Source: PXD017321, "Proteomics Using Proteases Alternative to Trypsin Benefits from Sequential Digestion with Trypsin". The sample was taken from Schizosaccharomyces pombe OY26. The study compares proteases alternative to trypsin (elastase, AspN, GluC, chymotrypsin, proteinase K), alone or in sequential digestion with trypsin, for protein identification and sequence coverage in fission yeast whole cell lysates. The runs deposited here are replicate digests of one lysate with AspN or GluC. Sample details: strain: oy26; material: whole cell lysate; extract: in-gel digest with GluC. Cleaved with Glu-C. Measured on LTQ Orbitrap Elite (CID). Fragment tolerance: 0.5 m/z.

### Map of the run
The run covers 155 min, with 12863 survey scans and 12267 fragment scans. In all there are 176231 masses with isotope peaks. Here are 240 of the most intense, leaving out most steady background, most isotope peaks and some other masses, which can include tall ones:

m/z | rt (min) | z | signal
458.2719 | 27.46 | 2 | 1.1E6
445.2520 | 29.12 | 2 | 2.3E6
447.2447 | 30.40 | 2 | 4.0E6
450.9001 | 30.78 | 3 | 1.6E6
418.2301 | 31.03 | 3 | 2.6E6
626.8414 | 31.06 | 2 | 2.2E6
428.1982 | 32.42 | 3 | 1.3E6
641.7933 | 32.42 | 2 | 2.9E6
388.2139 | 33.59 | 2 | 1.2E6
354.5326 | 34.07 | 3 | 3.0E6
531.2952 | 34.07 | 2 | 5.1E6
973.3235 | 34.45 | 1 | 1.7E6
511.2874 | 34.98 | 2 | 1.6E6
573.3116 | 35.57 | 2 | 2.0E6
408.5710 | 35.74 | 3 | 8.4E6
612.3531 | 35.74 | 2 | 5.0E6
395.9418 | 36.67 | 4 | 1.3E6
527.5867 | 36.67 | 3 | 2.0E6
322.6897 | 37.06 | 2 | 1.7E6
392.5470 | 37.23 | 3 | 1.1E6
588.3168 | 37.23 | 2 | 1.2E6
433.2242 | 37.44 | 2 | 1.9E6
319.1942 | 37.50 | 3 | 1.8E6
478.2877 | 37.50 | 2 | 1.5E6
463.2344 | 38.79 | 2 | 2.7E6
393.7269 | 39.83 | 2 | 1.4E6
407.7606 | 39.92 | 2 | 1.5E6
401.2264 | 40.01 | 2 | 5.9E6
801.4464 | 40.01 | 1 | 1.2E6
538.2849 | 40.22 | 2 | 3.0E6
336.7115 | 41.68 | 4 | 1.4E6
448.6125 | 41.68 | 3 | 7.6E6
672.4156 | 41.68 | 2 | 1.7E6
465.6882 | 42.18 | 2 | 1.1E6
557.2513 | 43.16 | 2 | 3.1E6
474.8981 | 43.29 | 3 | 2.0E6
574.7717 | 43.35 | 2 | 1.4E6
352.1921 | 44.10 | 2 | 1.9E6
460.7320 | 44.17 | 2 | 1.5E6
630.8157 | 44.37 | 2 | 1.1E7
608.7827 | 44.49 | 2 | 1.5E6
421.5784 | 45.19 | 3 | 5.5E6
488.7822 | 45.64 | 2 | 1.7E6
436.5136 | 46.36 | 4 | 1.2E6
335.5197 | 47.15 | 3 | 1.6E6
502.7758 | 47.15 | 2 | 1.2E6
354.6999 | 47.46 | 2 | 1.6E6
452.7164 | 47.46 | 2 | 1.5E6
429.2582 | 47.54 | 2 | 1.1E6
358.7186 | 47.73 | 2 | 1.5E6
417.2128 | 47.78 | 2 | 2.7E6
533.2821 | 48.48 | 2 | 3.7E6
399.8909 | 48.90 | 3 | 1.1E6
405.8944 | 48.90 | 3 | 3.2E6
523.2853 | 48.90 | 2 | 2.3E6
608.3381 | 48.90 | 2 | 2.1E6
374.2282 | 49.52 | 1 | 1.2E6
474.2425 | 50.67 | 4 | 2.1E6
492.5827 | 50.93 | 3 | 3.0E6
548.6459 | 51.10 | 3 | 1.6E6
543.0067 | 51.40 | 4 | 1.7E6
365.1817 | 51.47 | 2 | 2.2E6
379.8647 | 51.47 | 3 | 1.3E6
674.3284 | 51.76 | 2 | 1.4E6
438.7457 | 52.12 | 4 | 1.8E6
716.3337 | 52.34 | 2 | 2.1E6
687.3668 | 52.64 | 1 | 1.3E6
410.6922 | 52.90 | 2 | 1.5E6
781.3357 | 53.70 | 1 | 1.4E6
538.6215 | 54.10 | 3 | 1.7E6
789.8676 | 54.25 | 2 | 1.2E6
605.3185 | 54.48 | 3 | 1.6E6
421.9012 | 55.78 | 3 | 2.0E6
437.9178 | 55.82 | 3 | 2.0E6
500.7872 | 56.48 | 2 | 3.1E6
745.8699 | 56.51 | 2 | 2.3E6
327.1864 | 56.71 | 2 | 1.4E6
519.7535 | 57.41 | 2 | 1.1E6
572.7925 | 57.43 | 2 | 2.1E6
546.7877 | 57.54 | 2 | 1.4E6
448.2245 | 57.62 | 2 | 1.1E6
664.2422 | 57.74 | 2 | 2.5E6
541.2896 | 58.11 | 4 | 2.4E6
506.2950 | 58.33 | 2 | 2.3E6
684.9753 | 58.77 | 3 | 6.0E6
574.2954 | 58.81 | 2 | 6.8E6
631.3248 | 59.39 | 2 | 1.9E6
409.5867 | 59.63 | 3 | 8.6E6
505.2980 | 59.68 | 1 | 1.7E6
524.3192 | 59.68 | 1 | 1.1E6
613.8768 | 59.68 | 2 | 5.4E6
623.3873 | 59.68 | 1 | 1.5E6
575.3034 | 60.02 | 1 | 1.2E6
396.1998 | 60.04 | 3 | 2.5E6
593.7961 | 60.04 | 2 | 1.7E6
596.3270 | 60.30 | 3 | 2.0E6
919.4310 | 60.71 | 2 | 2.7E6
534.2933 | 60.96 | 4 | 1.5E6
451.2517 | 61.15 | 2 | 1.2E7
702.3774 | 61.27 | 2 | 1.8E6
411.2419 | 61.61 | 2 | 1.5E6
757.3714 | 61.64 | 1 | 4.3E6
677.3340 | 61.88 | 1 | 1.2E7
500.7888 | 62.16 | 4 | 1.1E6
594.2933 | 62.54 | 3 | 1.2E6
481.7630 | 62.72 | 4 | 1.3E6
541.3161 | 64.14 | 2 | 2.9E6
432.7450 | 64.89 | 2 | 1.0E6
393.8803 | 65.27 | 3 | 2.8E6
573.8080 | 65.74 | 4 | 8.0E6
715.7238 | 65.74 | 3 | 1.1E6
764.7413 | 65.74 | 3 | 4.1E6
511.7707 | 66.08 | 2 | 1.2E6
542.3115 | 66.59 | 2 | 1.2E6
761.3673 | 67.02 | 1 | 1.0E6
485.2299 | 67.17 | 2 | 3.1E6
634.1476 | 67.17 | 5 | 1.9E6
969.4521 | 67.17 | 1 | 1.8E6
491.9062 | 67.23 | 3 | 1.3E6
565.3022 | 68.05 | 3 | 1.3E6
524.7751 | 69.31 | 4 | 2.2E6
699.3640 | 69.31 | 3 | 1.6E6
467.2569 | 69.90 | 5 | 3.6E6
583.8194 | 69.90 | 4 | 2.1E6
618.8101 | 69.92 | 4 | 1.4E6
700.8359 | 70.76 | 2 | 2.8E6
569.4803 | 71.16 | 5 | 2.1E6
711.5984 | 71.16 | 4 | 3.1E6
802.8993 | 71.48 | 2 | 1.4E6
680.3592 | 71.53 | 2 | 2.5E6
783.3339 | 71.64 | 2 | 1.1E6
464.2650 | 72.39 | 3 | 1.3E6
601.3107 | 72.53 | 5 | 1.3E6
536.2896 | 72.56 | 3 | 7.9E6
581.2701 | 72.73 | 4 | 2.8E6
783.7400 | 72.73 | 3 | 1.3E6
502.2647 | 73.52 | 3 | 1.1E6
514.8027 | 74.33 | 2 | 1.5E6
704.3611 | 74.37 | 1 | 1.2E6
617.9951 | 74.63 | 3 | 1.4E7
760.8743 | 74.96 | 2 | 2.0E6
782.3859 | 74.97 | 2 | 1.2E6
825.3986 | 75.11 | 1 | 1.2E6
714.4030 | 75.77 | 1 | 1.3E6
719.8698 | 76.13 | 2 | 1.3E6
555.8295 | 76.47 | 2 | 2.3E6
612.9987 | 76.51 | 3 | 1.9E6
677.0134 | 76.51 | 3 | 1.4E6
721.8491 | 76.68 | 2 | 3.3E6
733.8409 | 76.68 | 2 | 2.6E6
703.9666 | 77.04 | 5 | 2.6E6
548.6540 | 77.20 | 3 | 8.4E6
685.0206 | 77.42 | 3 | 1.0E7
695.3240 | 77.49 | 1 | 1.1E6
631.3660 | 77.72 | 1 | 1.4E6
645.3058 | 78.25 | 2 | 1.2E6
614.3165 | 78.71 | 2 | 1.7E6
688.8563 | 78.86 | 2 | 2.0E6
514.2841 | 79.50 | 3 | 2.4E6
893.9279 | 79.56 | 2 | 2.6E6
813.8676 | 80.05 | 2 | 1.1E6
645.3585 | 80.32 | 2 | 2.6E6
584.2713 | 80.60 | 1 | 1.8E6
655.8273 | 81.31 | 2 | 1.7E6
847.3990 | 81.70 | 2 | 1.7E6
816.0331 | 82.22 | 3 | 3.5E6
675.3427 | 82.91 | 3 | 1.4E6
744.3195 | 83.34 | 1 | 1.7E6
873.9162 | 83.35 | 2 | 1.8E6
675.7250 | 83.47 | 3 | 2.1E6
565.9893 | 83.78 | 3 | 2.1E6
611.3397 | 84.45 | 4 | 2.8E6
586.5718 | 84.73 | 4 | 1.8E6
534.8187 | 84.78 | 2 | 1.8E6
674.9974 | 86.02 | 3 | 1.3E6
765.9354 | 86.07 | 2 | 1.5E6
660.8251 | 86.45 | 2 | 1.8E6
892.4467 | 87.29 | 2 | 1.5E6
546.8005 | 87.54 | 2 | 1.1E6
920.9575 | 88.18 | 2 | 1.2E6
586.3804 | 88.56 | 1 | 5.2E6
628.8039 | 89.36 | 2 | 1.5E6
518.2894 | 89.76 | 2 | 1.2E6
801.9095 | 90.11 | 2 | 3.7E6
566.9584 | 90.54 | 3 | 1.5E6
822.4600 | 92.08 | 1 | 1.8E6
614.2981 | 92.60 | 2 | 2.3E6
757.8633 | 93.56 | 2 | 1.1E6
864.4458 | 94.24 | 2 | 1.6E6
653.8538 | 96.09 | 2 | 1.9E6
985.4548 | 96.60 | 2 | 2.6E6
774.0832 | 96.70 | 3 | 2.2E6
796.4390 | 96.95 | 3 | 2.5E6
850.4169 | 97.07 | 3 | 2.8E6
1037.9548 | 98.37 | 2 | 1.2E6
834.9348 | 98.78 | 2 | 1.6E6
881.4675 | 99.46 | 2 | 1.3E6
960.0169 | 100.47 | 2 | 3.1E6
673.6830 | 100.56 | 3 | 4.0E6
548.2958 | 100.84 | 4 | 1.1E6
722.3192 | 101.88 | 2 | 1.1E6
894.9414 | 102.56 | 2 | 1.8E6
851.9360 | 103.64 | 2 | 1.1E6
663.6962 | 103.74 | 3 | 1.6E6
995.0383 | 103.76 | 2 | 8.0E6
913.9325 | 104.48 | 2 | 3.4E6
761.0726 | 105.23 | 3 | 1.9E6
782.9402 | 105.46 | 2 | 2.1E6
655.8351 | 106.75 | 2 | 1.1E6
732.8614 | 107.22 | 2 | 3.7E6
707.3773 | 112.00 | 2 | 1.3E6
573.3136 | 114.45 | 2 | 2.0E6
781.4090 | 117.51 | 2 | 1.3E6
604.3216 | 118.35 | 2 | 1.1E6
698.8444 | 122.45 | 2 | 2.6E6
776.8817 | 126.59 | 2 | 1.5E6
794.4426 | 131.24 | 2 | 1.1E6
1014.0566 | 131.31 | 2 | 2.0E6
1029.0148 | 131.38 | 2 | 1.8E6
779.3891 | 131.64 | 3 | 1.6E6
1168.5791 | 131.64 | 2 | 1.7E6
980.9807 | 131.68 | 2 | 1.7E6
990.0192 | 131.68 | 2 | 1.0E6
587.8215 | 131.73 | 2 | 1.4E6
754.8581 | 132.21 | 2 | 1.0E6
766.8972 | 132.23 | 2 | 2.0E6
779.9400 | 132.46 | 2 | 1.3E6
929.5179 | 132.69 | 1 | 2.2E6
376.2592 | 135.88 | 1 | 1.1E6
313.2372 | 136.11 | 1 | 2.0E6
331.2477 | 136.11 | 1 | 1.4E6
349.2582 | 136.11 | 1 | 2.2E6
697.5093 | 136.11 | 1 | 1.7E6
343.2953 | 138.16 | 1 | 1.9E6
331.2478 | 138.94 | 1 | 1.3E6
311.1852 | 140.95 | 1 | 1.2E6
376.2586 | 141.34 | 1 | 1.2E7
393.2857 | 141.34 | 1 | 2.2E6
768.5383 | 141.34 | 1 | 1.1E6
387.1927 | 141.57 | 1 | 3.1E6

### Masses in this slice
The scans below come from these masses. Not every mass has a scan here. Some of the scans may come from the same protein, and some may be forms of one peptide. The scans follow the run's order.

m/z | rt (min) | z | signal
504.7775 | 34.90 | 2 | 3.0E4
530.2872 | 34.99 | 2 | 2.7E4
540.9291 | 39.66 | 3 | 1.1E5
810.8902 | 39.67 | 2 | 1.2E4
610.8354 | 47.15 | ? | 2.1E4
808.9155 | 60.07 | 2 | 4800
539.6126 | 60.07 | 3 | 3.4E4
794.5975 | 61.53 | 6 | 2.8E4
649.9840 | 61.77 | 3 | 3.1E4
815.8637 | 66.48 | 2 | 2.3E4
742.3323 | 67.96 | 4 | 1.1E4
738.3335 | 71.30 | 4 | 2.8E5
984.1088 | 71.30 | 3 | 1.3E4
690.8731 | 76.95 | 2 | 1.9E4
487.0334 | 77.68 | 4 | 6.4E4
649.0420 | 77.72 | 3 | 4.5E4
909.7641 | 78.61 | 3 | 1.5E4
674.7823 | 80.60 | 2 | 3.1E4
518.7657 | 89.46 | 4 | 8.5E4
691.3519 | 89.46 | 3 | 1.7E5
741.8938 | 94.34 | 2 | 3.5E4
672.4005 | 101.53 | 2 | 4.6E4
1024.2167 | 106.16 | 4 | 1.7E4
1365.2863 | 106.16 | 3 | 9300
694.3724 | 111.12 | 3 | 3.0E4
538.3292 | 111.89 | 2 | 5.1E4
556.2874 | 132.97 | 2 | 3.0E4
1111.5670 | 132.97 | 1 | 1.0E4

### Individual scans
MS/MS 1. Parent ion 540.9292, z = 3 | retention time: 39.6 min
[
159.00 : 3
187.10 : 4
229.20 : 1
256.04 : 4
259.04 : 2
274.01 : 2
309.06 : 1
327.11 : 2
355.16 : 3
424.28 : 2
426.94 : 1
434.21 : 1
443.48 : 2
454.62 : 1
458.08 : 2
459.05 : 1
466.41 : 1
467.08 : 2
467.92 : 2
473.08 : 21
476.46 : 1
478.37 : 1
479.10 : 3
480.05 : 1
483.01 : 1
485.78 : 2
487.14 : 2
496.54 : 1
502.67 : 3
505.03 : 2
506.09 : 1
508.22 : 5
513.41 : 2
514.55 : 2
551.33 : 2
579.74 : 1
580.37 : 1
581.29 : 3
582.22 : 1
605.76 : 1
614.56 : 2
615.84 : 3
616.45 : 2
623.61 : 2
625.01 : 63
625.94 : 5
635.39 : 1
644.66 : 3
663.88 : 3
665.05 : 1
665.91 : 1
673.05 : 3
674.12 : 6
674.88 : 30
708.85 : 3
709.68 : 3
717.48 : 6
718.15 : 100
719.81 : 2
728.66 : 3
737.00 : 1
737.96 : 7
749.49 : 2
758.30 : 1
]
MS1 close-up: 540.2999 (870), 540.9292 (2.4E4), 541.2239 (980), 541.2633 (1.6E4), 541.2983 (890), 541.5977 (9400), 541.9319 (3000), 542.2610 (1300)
Interpretation: DASVSQVQRHHVEE
Match probability: 0.99
Alternatives: none found
Annotated peaks: y7++ (467.92); y9++ (581.29); y10++ (625.01); y12++ (718.15); b2 (187.10); b12++ (673.05); y12-H2O+++ (473.08); b3-H2O (256.04); b4-H2O (355.16); a2 (159.00)

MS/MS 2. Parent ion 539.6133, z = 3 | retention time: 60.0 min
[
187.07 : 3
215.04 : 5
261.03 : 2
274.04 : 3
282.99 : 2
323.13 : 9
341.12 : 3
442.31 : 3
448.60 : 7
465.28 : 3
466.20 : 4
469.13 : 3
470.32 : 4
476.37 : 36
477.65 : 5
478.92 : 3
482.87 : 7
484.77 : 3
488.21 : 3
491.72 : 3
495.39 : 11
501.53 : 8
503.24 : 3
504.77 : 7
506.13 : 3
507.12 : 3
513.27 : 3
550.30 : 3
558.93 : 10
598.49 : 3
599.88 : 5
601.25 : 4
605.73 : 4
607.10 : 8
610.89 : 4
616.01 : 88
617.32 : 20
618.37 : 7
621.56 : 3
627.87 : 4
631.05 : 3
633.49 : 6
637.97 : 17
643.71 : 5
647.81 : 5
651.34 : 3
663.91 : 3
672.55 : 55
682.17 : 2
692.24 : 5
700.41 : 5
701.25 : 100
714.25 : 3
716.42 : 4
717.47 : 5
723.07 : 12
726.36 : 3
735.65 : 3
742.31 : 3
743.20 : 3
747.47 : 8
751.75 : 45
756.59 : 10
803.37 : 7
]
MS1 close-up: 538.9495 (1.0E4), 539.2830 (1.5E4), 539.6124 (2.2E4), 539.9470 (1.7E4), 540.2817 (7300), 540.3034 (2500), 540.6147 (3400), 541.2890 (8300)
Interpretation: DGTINNAKSVERIAE
Match probability: 0.99
Alternatives: none found
Annotated peaks: y4 (488.21); y5 (617.32); y6 (716.42); y7 (803.37); y10++ (558.93); y11++ (616.01); y12++ (672.55); y13++ (723.07); y14++ (751.75); b3 (274.04); y11-H2O++ (607.10); y14-H2O+++ (495.39); y5 13C (618.37)

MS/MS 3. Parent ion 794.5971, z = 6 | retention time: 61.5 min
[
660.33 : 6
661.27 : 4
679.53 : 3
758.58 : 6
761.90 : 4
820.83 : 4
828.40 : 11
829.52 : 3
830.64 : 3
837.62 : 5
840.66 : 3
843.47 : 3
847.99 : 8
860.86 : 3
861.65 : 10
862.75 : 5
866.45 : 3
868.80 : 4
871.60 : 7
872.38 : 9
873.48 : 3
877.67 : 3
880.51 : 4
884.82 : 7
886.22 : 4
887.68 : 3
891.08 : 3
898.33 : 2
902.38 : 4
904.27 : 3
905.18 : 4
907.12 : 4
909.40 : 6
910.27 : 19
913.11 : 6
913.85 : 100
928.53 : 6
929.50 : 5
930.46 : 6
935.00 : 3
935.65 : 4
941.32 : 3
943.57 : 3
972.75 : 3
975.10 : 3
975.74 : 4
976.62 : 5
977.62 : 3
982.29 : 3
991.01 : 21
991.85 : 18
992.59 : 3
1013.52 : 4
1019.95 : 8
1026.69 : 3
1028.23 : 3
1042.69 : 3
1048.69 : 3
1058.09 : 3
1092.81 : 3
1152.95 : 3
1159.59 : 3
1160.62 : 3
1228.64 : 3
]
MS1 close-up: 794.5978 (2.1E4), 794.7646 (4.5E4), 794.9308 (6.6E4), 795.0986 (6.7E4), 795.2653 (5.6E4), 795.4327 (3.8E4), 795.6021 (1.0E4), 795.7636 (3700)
Interpretation: no reliable match

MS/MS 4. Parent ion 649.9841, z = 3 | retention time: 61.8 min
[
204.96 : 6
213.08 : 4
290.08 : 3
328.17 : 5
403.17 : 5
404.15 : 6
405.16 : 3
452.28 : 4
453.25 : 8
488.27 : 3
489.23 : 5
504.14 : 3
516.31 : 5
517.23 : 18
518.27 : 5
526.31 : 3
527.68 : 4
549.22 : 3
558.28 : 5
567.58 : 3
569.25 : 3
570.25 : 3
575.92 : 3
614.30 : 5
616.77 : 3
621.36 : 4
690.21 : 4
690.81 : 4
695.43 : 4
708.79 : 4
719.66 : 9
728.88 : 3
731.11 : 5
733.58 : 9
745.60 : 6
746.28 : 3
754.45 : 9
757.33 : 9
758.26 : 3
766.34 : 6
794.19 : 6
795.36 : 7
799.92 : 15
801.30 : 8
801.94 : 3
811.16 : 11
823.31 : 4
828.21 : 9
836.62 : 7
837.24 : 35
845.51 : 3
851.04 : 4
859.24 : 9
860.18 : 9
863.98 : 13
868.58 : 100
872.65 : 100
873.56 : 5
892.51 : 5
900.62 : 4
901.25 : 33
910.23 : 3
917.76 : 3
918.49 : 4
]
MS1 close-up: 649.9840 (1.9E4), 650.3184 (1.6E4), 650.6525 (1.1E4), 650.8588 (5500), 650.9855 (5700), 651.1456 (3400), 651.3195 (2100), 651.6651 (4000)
Interpretation: LVDLQKNLNSRC(cam)C(cam)AAGE
Match probability: 0.99
Alternatives: none found
Annotated peaks: y2 (204.96); y7 (823.31); y8 (910.23); y13++ (754.45); y14++ (811.16); y15++ (868.58); b2 (213.08); b3 (328.17); b13++ (801.30); b14++ (837.24); b15++ (872.65); b16++ (901.25); b14-H2O++ (828.21)

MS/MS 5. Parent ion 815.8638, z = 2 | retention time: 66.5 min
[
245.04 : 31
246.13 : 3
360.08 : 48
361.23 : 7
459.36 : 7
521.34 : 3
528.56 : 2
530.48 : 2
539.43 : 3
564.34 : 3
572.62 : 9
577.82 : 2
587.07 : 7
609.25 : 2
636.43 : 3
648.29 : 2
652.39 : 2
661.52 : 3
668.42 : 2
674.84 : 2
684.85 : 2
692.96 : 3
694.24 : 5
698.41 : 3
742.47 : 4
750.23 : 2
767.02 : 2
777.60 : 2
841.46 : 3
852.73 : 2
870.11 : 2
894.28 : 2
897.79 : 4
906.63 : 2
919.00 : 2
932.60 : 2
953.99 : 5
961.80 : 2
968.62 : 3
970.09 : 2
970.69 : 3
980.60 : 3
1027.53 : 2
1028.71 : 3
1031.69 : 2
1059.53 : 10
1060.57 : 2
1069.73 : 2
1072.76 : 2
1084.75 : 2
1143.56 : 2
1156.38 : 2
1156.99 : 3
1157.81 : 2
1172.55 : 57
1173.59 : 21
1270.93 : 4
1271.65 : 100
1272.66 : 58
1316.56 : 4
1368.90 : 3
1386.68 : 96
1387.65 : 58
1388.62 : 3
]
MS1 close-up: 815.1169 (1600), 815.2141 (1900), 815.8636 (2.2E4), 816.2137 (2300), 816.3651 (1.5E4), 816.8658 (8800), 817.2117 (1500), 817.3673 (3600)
Interpretation: GSVAC(cam)STC(cam)HVIVDPE
Match probability: 0.99
Alternatives: none found
Annotated peaks: y2 (245.04); y3 (360.08); y4 (459.36); y8 (968.62); y11 (1316.56); y12 (1387.65); b10 (1059.53); b11 (1172.55); b12 (1271.65); b13 (1386.68); y3 13C (361.23); b10 13C (1060.57); b11 13C (1173.59); b12 13C (1272.66); y12 13C (1388.62)

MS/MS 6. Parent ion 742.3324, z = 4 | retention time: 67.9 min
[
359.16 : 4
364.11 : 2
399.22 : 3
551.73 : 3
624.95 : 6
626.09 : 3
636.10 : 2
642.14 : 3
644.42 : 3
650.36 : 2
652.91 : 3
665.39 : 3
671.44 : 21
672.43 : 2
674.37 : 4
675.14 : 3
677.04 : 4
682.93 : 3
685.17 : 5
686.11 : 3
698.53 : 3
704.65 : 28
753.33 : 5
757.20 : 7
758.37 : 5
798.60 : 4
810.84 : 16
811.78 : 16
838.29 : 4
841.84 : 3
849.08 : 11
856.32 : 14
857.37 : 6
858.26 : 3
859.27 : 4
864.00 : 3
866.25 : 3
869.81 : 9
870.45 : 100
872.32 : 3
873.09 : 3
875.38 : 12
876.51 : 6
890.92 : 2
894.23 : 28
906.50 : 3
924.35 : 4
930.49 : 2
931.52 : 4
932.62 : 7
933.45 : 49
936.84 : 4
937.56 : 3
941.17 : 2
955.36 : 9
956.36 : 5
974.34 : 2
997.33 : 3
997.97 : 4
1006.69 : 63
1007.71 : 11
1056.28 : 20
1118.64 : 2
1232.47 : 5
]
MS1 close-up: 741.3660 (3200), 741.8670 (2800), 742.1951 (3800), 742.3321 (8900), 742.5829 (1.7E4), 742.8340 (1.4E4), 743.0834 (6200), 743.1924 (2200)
Interpretation: TGEAPADDVVM(ox)DEDASVSQVQRHHVEE
Match probability: 0.99
Alternatives: none found
Annotated peaks: y5 (650.36); y13++ (753.33); y15++ (875.38); y17++ (1006.69); y17+++ (671.44); y18++ (1056.28); y18+++ (704.65); y23+++ (870.45); b4 (359.16); b7 (642.14); b8 (757.20); b9 (856.32); b10 (955.36); b9-H2O (838.29); b18-H2O++ or y24+++ (894.23); b9 13C (857.37); b10 13C (956.36)

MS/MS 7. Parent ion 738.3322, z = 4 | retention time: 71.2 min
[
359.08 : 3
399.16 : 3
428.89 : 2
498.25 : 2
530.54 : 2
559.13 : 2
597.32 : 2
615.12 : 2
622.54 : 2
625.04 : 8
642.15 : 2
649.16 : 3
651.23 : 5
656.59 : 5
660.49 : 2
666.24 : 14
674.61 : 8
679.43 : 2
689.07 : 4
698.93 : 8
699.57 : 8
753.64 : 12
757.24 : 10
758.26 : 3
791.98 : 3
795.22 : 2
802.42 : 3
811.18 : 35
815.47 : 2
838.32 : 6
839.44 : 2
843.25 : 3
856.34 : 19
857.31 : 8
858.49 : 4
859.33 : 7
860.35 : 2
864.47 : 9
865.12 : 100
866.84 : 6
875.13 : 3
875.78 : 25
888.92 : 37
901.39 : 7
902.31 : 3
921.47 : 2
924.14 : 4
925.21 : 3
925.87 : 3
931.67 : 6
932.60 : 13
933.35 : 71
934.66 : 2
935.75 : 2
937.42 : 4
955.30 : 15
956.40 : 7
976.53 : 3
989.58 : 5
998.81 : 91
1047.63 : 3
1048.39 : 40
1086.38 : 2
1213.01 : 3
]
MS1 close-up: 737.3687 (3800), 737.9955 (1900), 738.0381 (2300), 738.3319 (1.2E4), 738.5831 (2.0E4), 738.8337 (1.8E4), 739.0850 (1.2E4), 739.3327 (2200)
Relative to scan 6, the neutral mass is about 16.00 Da lighter. Shared peaks include that scan's b4, b8, b9, b10, y13++ and y15++. Shifted by that mass, divided by the ion's charge: that scan's y17++ to 998.81, y18++ to 1048.39, y23+++ to 865.12.
Interpretation: TGEAPADDVVMDEDASVSQVQRHHVEE
Match probability: 0.99
Alternatives: none found
Annotated peaks: y10++ (625.04); y11++ (674.61); y13++ (753.64); y14++ (811.18); y15++ (875.78); y16++ (933.35); y17++ (998.81); y18++ (1048.39); y23+++ (865.12); b4 (359.08); b8 (757.24); b9 (856.34); b10 (955.30); b9-H2O (838.32); b10-H2O (937.42); y17+++ or b13++ (666.24); b8 13C (758.26); b9-H2O 13C (839.44); b9 13C (857.31); b10 13C (956.40)

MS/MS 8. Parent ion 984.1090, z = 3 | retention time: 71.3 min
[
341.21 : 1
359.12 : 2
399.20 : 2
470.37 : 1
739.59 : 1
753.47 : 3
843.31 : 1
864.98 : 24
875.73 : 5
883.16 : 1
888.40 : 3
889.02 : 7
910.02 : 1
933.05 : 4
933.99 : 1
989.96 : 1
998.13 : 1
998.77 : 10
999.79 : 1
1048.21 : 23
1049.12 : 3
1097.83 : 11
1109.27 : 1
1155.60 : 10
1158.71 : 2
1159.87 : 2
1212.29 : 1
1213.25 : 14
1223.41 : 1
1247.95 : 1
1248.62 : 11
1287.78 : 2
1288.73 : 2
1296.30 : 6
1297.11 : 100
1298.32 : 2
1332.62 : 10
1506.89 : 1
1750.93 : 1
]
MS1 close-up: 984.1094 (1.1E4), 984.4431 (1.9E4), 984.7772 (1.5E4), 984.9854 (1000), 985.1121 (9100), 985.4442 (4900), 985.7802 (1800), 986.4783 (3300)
The same neutral mass as scan 7, in a different charge state and at about the same time. Shared peaks include scan 7's b4, y13++, y15++, y16++, y17++, y18++ and y23+++.
Interpretation: TGEAPADDVVMDEDASVSQVQRHHVEE
Match probability: 0.90
Alternatives: none found
Annotated peaks: y10 (1248.62); y13++ (753.47); y15++ (875.73); y16++ (933.05); y17++ (998.77); y18++ (1048.21); y19++ (1097.83); y23+++ (864.98); y24+++ (888.40); b4 (359.12)

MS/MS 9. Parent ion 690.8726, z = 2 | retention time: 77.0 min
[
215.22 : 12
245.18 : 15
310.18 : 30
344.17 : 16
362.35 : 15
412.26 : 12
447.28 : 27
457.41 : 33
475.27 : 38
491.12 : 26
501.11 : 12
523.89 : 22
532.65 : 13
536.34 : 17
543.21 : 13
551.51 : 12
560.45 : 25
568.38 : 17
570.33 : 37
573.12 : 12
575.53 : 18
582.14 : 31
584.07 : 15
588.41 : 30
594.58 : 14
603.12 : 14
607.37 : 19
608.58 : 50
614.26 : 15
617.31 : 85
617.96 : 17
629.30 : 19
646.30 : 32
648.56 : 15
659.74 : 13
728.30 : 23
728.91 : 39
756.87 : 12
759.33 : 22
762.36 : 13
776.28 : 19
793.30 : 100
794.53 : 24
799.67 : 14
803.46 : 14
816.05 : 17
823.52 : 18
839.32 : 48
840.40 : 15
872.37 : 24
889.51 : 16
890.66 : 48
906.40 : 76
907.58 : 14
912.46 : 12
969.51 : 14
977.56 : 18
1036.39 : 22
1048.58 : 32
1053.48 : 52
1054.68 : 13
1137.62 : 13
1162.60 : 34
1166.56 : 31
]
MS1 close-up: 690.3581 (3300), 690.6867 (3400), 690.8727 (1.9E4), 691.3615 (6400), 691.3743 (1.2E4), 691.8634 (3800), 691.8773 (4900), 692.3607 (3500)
Interpretation: ITLFIKSSSANAE
Match probability: 0.99
Alternatives: none found
Annotated peaks: y5 (491.12); y8 (793.30); y9 (906.40); y10 (1053.48); y11 (1166.56); b2 (215.22); b4 (475.27); b5 (588.41); b7 (803.46); b9 (977.56); b10 (1048.58); b11 (1162.60); b12++ (617.31); y8-NH3 (776.28); b3-H2O (310.18); b5-H2O (570.33); a4 (447.28); y9 13C (907.58); y10 13C (1054.68)

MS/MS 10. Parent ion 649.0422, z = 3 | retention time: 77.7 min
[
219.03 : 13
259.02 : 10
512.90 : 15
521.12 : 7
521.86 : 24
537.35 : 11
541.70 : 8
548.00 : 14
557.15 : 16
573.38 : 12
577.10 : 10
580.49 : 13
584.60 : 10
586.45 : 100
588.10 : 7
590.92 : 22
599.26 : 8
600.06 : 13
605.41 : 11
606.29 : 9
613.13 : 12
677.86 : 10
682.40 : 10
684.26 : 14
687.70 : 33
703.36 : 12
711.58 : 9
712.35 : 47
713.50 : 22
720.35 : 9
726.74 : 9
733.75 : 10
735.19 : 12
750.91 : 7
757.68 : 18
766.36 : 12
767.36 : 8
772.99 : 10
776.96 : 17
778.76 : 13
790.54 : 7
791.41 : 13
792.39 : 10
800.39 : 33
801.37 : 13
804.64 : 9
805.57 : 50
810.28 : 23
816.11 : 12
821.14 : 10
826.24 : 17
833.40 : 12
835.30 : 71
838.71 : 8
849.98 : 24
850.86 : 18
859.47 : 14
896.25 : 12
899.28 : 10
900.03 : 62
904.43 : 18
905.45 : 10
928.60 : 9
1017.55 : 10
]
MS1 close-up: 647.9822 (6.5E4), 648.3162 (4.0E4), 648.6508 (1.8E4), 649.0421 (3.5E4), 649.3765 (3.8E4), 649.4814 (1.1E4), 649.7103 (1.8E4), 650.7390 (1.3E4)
Interpretation: FVVQRAVKLAIKDSIEE
Match probability: 0.99
Alternatives: none found
Annotated peaks: y6 (720.35); y7 (833.40); y8 (904.43); y9 (1017.55); y10++ (573.38); y15++ (849.98); b8 (928.60); b9++ (521.12); b13++ (735.19); b14++ (778.76); b15++ (835.30); y6-NH3 (703.36); b10-H2O++ (548.00); b10++ or b15+++ (557.15); b7 or y14++ (800.39); y8 13C (905.45)

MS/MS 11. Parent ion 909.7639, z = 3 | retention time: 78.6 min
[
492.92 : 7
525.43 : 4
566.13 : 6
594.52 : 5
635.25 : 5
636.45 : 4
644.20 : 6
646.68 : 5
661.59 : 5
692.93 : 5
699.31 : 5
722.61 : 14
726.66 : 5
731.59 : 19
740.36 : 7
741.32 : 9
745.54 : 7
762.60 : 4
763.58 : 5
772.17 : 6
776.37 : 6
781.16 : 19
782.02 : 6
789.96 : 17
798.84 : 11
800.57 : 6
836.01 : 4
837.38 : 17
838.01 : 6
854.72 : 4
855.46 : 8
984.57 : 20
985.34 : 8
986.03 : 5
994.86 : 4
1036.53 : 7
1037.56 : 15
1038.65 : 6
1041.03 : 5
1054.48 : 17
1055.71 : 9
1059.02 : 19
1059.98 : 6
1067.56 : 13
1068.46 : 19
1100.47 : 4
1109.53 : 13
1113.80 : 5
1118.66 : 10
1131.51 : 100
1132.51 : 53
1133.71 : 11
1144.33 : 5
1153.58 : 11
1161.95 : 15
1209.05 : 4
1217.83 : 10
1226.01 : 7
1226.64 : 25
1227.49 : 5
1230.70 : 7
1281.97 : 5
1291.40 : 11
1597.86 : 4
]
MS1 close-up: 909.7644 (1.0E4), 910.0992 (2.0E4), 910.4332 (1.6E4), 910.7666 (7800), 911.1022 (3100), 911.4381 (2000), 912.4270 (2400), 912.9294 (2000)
Interpretation: QYQKLTYEPASSTVPGHVFTSEEE
Match probability: 0.90
Alternatives: none found
Annotated peaks: y6 (741.32); y10 (1131.51); y11 (1230.70); y16++ (837.38); b6 (762.60); b8 (1054.48); b14++ (798.84); b19++ (1067.56); b21++ (1161.95); b22++ (1226.01); b8-H2O (1036.53); b8-NH3 (1037.56); b14-H2O++ (789.96); b19-NH3++ or b19-H2O++ (1059.02); b20-NH3++ or b20-H2O++ (1109.53); b8-NH3 13C (1038.65); y10 13C (1132.51)

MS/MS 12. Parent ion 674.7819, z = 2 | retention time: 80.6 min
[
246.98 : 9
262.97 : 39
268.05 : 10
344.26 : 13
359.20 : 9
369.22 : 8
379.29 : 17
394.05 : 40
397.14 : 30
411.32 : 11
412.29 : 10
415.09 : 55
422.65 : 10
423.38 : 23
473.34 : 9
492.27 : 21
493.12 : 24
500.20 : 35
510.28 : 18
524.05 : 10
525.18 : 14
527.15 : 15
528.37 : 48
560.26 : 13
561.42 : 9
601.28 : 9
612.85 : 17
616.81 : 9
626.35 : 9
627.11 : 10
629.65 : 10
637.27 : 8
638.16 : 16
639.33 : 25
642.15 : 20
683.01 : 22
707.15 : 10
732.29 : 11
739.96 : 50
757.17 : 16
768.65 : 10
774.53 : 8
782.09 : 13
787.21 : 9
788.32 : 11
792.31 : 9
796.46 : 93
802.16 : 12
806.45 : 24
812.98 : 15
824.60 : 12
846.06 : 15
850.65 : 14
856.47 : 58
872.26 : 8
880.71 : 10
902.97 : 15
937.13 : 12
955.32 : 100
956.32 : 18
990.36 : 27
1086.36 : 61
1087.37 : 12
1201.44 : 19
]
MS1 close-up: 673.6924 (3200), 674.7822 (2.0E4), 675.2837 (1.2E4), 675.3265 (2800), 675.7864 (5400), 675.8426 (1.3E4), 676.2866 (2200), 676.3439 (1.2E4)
Against scan 7, this peptide measures about 1601.75 Da lighter. The peaks in common include that scan's b4, b8, b9 and b10.
Interpretation: TGEAPADDVVMDE
Match probability: 0.99
Alternatives: none found
Annotated peaks: y2 (262.97); y3 (394.05); y4 (493.12); y6 (707.15); y9 (990.36); b4 (359.20); b6 (527.15); b7 (642.15); b8 (757.17); b9 (856.47); b10 (955.32); b11 (1086.36); b12 (1201.44); b10 13C (956.32); b11 13C (1087.37)

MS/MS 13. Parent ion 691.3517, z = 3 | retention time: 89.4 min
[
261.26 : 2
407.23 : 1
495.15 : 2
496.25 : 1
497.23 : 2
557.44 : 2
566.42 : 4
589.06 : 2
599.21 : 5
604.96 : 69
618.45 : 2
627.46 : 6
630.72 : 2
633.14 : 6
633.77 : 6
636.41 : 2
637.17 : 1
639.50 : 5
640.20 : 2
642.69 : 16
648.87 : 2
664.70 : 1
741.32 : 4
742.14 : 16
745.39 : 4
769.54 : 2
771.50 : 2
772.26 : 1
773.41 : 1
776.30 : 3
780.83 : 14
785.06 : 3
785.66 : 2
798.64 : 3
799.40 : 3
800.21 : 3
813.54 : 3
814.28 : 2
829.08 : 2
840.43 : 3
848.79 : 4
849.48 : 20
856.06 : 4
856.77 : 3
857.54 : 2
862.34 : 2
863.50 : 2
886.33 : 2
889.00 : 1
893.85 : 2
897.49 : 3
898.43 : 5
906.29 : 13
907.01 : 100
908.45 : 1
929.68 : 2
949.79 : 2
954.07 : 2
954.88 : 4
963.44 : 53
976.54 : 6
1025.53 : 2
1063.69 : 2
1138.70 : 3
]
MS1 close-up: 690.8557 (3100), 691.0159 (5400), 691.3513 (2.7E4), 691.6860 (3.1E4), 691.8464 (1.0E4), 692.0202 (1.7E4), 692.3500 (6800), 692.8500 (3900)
Interpretation: DVDLRAVAKATHGFSGADLE
Match probability: 0.99
Alternatives: none found
Annotated peaks: b5 (599.21); b7 (769.54); b8 (840.43); b12++ (639.50); b15++ (785.06); b16++ (813.54); b18++ (906.29); b18+++ (604.96); b19++ (963.44); b19+++ (642.69)

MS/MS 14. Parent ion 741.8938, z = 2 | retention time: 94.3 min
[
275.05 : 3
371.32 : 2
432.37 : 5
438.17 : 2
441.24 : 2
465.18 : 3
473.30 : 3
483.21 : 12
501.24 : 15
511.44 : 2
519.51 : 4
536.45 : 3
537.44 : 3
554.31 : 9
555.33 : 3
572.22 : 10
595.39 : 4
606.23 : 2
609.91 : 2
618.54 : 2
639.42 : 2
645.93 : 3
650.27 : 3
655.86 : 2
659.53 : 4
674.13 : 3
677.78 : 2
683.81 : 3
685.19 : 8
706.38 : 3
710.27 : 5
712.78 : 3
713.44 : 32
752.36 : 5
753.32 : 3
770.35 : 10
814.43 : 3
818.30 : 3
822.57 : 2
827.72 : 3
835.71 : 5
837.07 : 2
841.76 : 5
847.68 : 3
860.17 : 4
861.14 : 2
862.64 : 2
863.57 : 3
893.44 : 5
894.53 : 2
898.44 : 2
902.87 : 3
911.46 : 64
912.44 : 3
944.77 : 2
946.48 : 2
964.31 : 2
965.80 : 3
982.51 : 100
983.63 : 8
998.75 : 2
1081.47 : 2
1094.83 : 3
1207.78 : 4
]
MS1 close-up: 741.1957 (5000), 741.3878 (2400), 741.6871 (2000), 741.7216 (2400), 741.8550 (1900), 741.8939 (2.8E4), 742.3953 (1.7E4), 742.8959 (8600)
Interpretation: LSNSVAPTPGGILQE
Match probability: 0.99
Alternatives: none found
Annotated peaks: y7 (713.44); y8 (814.43); y9 (911.46); y10 (982.51); y11 (1081.47); b5 (501.24); b6 (572.22); b8 (770.35); b13 (1207.78); y9-H2O (893.44); b5-H2O (483.21); b6-H2O (554.31); b8-H2O (752.36); a5 (473.30); y9 13C (912.44); y10 13C (983.63)

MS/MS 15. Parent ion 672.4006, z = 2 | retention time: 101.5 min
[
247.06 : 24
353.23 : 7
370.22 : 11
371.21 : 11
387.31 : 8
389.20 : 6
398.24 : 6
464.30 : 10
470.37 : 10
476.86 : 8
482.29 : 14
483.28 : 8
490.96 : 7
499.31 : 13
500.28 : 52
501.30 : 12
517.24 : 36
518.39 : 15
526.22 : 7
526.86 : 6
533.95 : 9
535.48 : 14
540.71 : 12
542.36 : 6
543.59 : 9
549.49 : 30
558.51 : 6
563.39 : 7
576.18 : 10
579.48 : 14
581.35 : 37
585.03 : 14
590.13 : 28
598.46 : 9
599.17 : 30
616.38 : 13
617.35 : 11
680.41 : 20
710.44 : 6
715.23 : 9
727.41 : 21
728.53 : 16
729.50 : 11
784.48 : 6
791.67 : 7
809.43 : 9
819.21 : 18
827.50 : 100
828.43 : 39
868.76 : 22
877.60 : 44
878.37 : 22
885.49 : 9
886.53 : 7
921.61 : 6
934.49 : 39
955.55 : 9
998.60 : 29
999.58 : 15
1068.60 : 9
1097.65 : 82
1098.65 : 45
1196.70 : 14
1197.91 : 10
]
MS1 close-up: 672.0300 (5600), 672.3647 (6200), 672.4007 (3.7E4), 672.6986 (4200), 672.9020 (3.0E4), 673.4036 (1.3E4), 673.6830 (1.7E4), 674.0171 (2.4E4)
Interpretation: FKLQPLGTIVVE
Match probability: 0.99
Alternatives: none found
Annotated peaks: y2 (247.06); y6 (617.35); y8 (827.50); y9 (955.55); y10 (1068.60); b3 (389.20); b4 (517.24); b6 (727.41); b7 (784.48); b8 (885.49); b9 (998.60); b10 (1097.65); b10++ (549.49); y5-H2O (542.36); y8-H2O (809.43); b4-H2O (499.31); b4-NH3 (500.28); b6-NH3 (710.44); y11++ or b11++ (599.17); y11 or b11 (1196.70); b4-NH3 13C (501.30); b4 13C (518.39); y8 13C (828.43); b9 13C (999.58); b10 13C (1098.65)

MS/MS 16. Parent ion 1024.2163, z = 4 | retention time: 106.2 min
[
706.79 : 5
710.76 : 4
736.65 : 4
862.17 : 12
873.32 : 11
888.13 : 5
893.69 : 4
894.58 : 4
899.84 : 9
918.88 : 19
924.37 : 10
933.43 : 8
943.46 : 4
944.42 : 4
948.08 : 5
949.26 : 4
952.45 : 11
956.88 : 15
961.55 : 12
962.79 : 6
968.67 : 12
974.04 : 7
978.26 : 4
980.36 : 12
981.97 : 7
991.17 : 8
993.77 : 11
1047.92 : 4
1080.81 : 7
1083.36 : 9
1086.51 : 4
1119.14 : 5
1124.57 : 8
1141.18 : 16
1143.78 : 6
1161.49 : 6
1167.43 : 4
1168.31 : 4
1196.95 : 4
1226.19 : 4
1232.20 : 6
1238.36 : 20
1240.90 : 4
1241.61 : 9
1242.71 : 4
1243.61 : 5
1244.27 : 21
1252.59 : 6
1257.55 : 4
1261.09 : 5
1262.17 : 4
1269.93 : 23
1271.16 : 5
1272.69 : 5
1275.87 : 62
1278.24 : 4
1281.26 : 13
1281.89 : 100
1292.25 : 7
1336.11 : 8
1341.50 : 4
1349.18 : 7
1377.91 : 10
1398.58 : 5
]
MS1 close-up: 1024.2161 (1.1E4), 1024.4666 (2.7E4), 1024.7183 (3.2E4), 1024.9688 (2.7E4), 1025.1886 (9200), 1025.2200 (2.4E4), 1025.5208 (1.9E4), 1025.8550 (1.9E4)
Interpretation: AYAHQLLTSRGLTGFQFDSADSNTNGPSFGNDGADDLYA
Match probability: 0.90
Alternatives: none found
Annotated peaks: y12 (1244.27); y13 (1341.50); y14 (1398.58); b16++ (873.32); b20++ (1083.36); b37+++ or y37-H2O+++ (1281.26)

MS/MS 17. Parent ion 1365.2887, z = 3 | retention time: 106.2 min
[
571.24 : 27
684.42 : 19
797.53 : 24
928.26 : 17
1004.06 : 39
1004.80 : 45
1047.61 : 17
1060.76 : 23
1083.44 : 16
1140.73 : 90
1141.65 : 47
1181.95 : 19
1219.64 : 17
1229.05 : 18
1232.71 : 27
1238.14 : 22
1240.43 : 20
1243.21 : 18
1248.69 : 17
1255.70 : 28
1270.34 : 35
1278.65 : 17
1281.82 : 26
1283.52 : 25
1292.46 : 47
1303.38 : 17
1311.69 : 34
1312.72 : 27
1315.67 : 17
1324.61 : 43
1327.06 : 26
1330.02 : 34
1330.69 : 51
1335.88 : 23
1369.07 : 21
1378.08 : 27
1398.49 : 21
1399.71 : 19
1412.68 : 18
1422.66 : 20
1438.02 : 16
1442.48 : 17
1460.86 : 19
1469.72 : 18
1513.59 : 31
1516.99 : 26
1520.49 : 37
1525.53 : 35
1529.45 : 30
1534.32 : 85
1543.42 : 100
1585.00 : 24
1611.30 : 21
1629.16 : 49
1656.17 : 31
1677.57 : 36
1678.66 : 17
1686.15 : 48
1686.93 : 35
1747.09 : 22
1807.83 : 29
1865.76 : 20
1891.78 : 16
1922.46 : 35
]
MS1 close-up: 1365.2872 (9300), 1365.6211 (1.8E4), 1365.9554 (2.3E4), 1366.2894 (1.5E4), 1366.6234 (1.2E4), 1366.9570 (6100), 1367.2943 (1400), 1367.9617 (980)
Interpretation: AYAHQLLTSRGLTGFQFDSADSNTNGPSFGNDGADDLYA
Match probability: 0.90
Alternatives: none found
Annotated peaks: y14 (1398.49); b5 (571.24); b6 (684.42); b7 (797.53); b12 (1311.69); b13 (1412.68); b14 (1469.72); b17 (1891.78); b18++ (1004.06); b19++ (1047.61); b20++ (1083.44); b21++ (1140.73); b32++ (1686.15); b38+++ or y38-H2O+++ (1335.88); b12 13C (1312.72)

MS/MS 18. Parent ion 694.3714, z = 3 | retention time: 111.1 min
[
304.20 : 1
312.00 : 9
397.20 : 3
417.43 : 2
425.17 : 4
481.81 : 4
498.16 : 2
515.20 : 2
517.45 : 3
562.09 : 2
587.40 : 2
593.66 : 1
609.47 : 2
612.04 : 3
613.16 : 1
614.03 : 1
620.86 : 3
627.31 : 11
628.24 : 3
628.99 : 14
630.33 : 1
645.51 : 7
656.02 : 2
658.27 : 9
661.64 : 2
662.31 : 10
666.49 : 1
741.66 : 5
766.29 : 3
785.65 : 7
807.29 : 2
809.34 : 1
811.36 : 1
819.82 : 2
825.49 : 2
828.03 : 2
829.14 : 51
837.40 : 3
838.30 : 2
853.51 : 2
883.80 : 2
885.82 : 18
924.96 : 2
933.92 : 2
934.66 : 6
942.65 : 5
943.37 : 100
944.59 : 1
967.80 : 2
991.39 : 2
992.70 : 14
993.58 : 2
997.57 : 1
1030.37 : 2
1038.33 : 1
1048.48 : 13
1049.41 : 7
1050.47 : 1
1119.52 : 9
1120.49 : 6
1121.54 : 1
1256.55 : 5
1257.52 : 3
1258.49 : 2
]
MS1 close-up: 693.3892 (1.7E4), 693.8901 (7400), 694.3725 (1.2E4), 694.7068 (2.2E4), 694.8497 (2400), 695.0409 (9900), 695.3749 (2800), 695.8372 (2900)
Interpretation: PVDISSLLHAGYSNPLLRE
Match probability: 0.99
Alternatives: none found
Annotated peaks: y5 (627.31); y9 (1048.48); y10 (1119.52); y11 (1256.55); y14++ (785.65); y15++ (829.14); y16++ (885.82); y17++ (943.37); y18++ (992.70); b3 (312.00); b4 (425.17); b8 (825.49); b9++ (481.81); b10++ (517.45); y17-H2O++ (933.92); a4 (397.20); y11++ or y17+++ (628.99); y5 13C (628.24); y9 13C (1049.41); y10 13C (1120.49); y11 13C (1257.52)

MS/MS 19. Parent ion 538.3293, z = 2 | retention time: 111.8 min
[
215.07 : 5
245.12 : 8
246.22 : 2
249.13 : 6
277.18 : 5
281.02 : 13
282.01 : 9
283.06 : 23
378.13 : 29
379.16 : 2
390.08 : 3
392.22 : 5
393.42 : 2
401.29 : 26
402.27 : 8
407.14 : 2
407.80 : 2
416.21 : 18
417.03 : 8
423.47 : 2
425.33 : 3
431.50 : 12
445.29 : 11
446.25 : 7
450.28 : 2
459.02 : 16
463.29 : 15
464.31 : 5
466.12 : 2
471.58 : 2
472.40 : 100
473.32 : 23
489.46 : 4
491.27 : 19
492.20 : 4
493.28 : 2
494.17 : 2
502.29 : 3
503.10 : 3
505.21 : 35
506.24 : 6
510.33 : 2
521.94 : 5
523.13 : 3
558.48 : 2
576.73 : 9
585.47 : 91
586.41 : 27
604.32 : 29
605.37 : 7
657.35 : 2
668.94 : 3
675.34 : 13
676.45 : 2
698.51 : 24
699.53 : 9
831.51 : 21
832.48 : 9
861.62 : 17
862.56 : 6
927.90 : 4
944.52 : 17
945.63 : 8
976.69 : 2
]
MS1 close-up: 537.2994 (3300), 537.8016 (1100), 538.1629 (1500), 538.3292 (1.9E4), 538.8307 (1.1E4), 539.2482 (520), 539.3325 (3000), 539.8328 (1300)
Interpretation: VDYLLARLL
Match probability: 0.99
Alternatives: none found
Annotated peaks: y2 (245.12); y3 (401.29); y4 (472.40); y5 (585.47); y6 (698.51); y7 (861.62); y7++ (431.50); y8 (976.69); b2 (215.07); b3 (378.13); b4 (491.27); b5 (604.32); b6 (675.34); b7 (831.51); b7++ (416.21); b8 (944.52); b6-H2O (657.35); a4 (463.29); b3 13C (379.16); y3 13C (402.27); y4 13C (473.32); b4 13C (492.20); y5 13C (586.41); b5 13C (605.37); b6 13C (676.45); y6 13C (699.53); b7 13C (832.48); y7 13C (862.56); b8 13C (945.63)

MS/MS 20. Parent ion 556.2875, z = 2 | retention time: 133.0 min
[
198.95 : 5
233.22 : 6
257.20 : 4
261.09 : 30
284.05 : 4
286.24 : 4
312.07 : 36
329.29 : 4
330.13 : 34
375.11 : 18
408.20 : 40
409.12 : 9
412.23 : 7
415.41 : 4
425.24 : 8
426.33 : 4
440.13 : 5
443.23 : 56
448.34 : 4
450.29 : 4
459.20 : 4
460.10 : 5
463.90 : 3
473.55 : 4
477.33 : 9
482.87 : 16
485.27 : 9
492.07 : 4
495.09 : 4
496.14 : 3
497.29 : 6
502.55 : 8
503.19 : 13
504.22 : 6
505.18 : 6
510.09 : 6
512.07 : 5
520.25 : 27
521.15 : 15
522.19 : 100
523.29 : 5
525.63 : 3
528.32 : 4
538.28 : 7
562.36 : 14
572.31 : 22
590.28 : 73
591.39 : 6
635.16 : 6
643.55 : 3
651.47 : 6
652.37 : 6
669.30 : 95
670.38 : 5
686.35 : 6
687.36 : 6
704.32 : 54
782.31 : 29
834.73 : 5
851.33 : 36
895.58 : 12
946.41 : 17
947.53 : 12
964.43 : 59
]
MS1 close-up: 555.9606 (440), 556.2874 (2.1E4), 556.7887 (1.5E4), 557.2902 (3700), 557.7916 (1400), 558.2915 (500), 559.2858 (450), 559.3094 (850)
Interpretation: DTIIFNFLE
Match probability: 0.99
Alternatives: none found
Annotated peaks: y2 (261.09); y3 (408.20); y4 (522.19); y5 (669.30); y6 (782.31); y7 (895.58); b3 (330.13); b4 (443.23); b5 (590.28); b6 (704.32); b7 (851.33); b8 (964.43); b2-H2O (198.95); b3-H2O (312.07); b4-H2O (425.24); b5-H2O (572.31); b6-H2O (686.35); b6-NH3 (687.36); b8-H2O (946.41); y3 13C (409.12); y4 13C (523.29); b5 13C (591.39); y5 13C (670.38); b8-H2O 13C (947.53)

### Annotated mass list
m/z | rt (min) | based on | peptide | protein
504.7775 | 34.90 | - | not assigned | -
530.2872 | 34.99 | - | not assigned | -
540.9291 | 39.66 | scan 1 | DASVSQVQRHHVEE | cdc48
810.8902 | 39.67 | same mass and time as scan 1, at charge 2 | DASVSQVQRHHVEE | cdc48
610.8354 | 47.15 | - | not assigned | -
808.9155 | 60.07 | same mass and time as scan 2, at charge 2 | DGTINNAKSVERIAE | hem2
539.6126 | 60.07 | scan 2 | DGTINNAKSVERIAE | hem2
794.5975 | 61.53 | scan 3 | not assigned | -
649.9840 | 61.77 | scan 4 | LVDLQKNLNSRC(cam)C(cam)AAGE | alp11
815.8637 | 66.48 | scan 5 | GSVAC(cam)STC(cam)HVIVDPE | etp1
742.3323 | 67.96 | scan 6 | TGEAPADDVVM(ox)DEDASVSQVQRHHVEE | cdc48
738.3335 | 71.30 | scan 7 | TGEAPADDVVMDEDASVSQVQRHHVEE | cdc48
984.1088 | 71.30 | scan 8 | TGEAPADDVVMDEDASVSQVQRHHVEE | cdc48
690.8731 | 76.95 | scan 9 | ITLFIKSSSANAE | alp11
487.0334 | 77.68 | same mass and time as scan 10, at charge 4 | FVVQRAVKLAIKDSIEE | cdc48
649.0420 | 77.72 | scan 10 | FVVQRAVKLAIKDSIEE | cdc48
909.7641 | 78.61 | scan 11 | QYQKLTYEPASSTVPGHVFTSEEE | alp11
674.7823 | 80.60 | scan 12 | TGEAPADDVVMDE | cdc48
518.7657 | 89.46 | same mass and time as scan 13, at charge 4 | DVDLRAVAKATHGFSGADLE | cdc48
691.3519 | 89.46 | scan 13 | DVDLRAVAKATHGFSGADLE | cdc48
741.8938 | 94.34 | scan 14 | LSNSVAPTPGGILQE | etp1
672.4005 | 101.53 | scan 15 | FKLQPLGTIVVE | alp11
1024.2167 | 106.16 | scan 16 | AYAHQLLTSRGLTGFQFDSADSNTNGPSFGNDGADDLYA | cdc48
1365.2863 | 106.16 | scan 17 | AYAHQLLTSRGLTGFQFDSADSNTNGPSFGNDGADDLYA | cdc48
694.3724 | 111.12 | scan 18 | PVDISSLLHAGYSNPLLRE | hem2
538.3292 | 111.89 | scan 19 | VDYLLARLL | aro7
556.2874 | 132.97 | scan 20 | DTIIFNFLE | aro7
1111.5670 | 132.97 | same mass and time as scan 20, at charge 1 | DTIIFNFLE | aro7

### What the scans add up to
- Scans 1, 6, 7, 8, 10, 12, 13, 16 and 17: 6 peptides of Cell division cycle protein 48 (cdc48, Q9P3A7). These scans cover residues 688-724, 732-758 and 777-815 of its 815 residues.
- Scans 2 and 18: 2 peptides of Delta-aminolevulinic acid dehydratase (hem2, P78974). These scans cover residues 2-20 and 138-152 of its 329 residues.
- Scans 4, 9, 11 and 15: 4 peptides of Cell polarity protein alp11 (alp11, Q10235). These scans cover residues 4-16, 41-64, 71-82 and 147-163 of its 234 residues.
- Scans 5 and 14: 2 peptides of Heme A synthase-mitochondrial ferredoxin fusion protein (etp1, Q10361). These scans cover residues 75-89 and 543-557 of its 616 residues.
- Scans 19 and 20: 2 peptides of Chorismate mutase (aro7, O13739). These scans cover residues 22-30 and 243-251 of its 251 residues.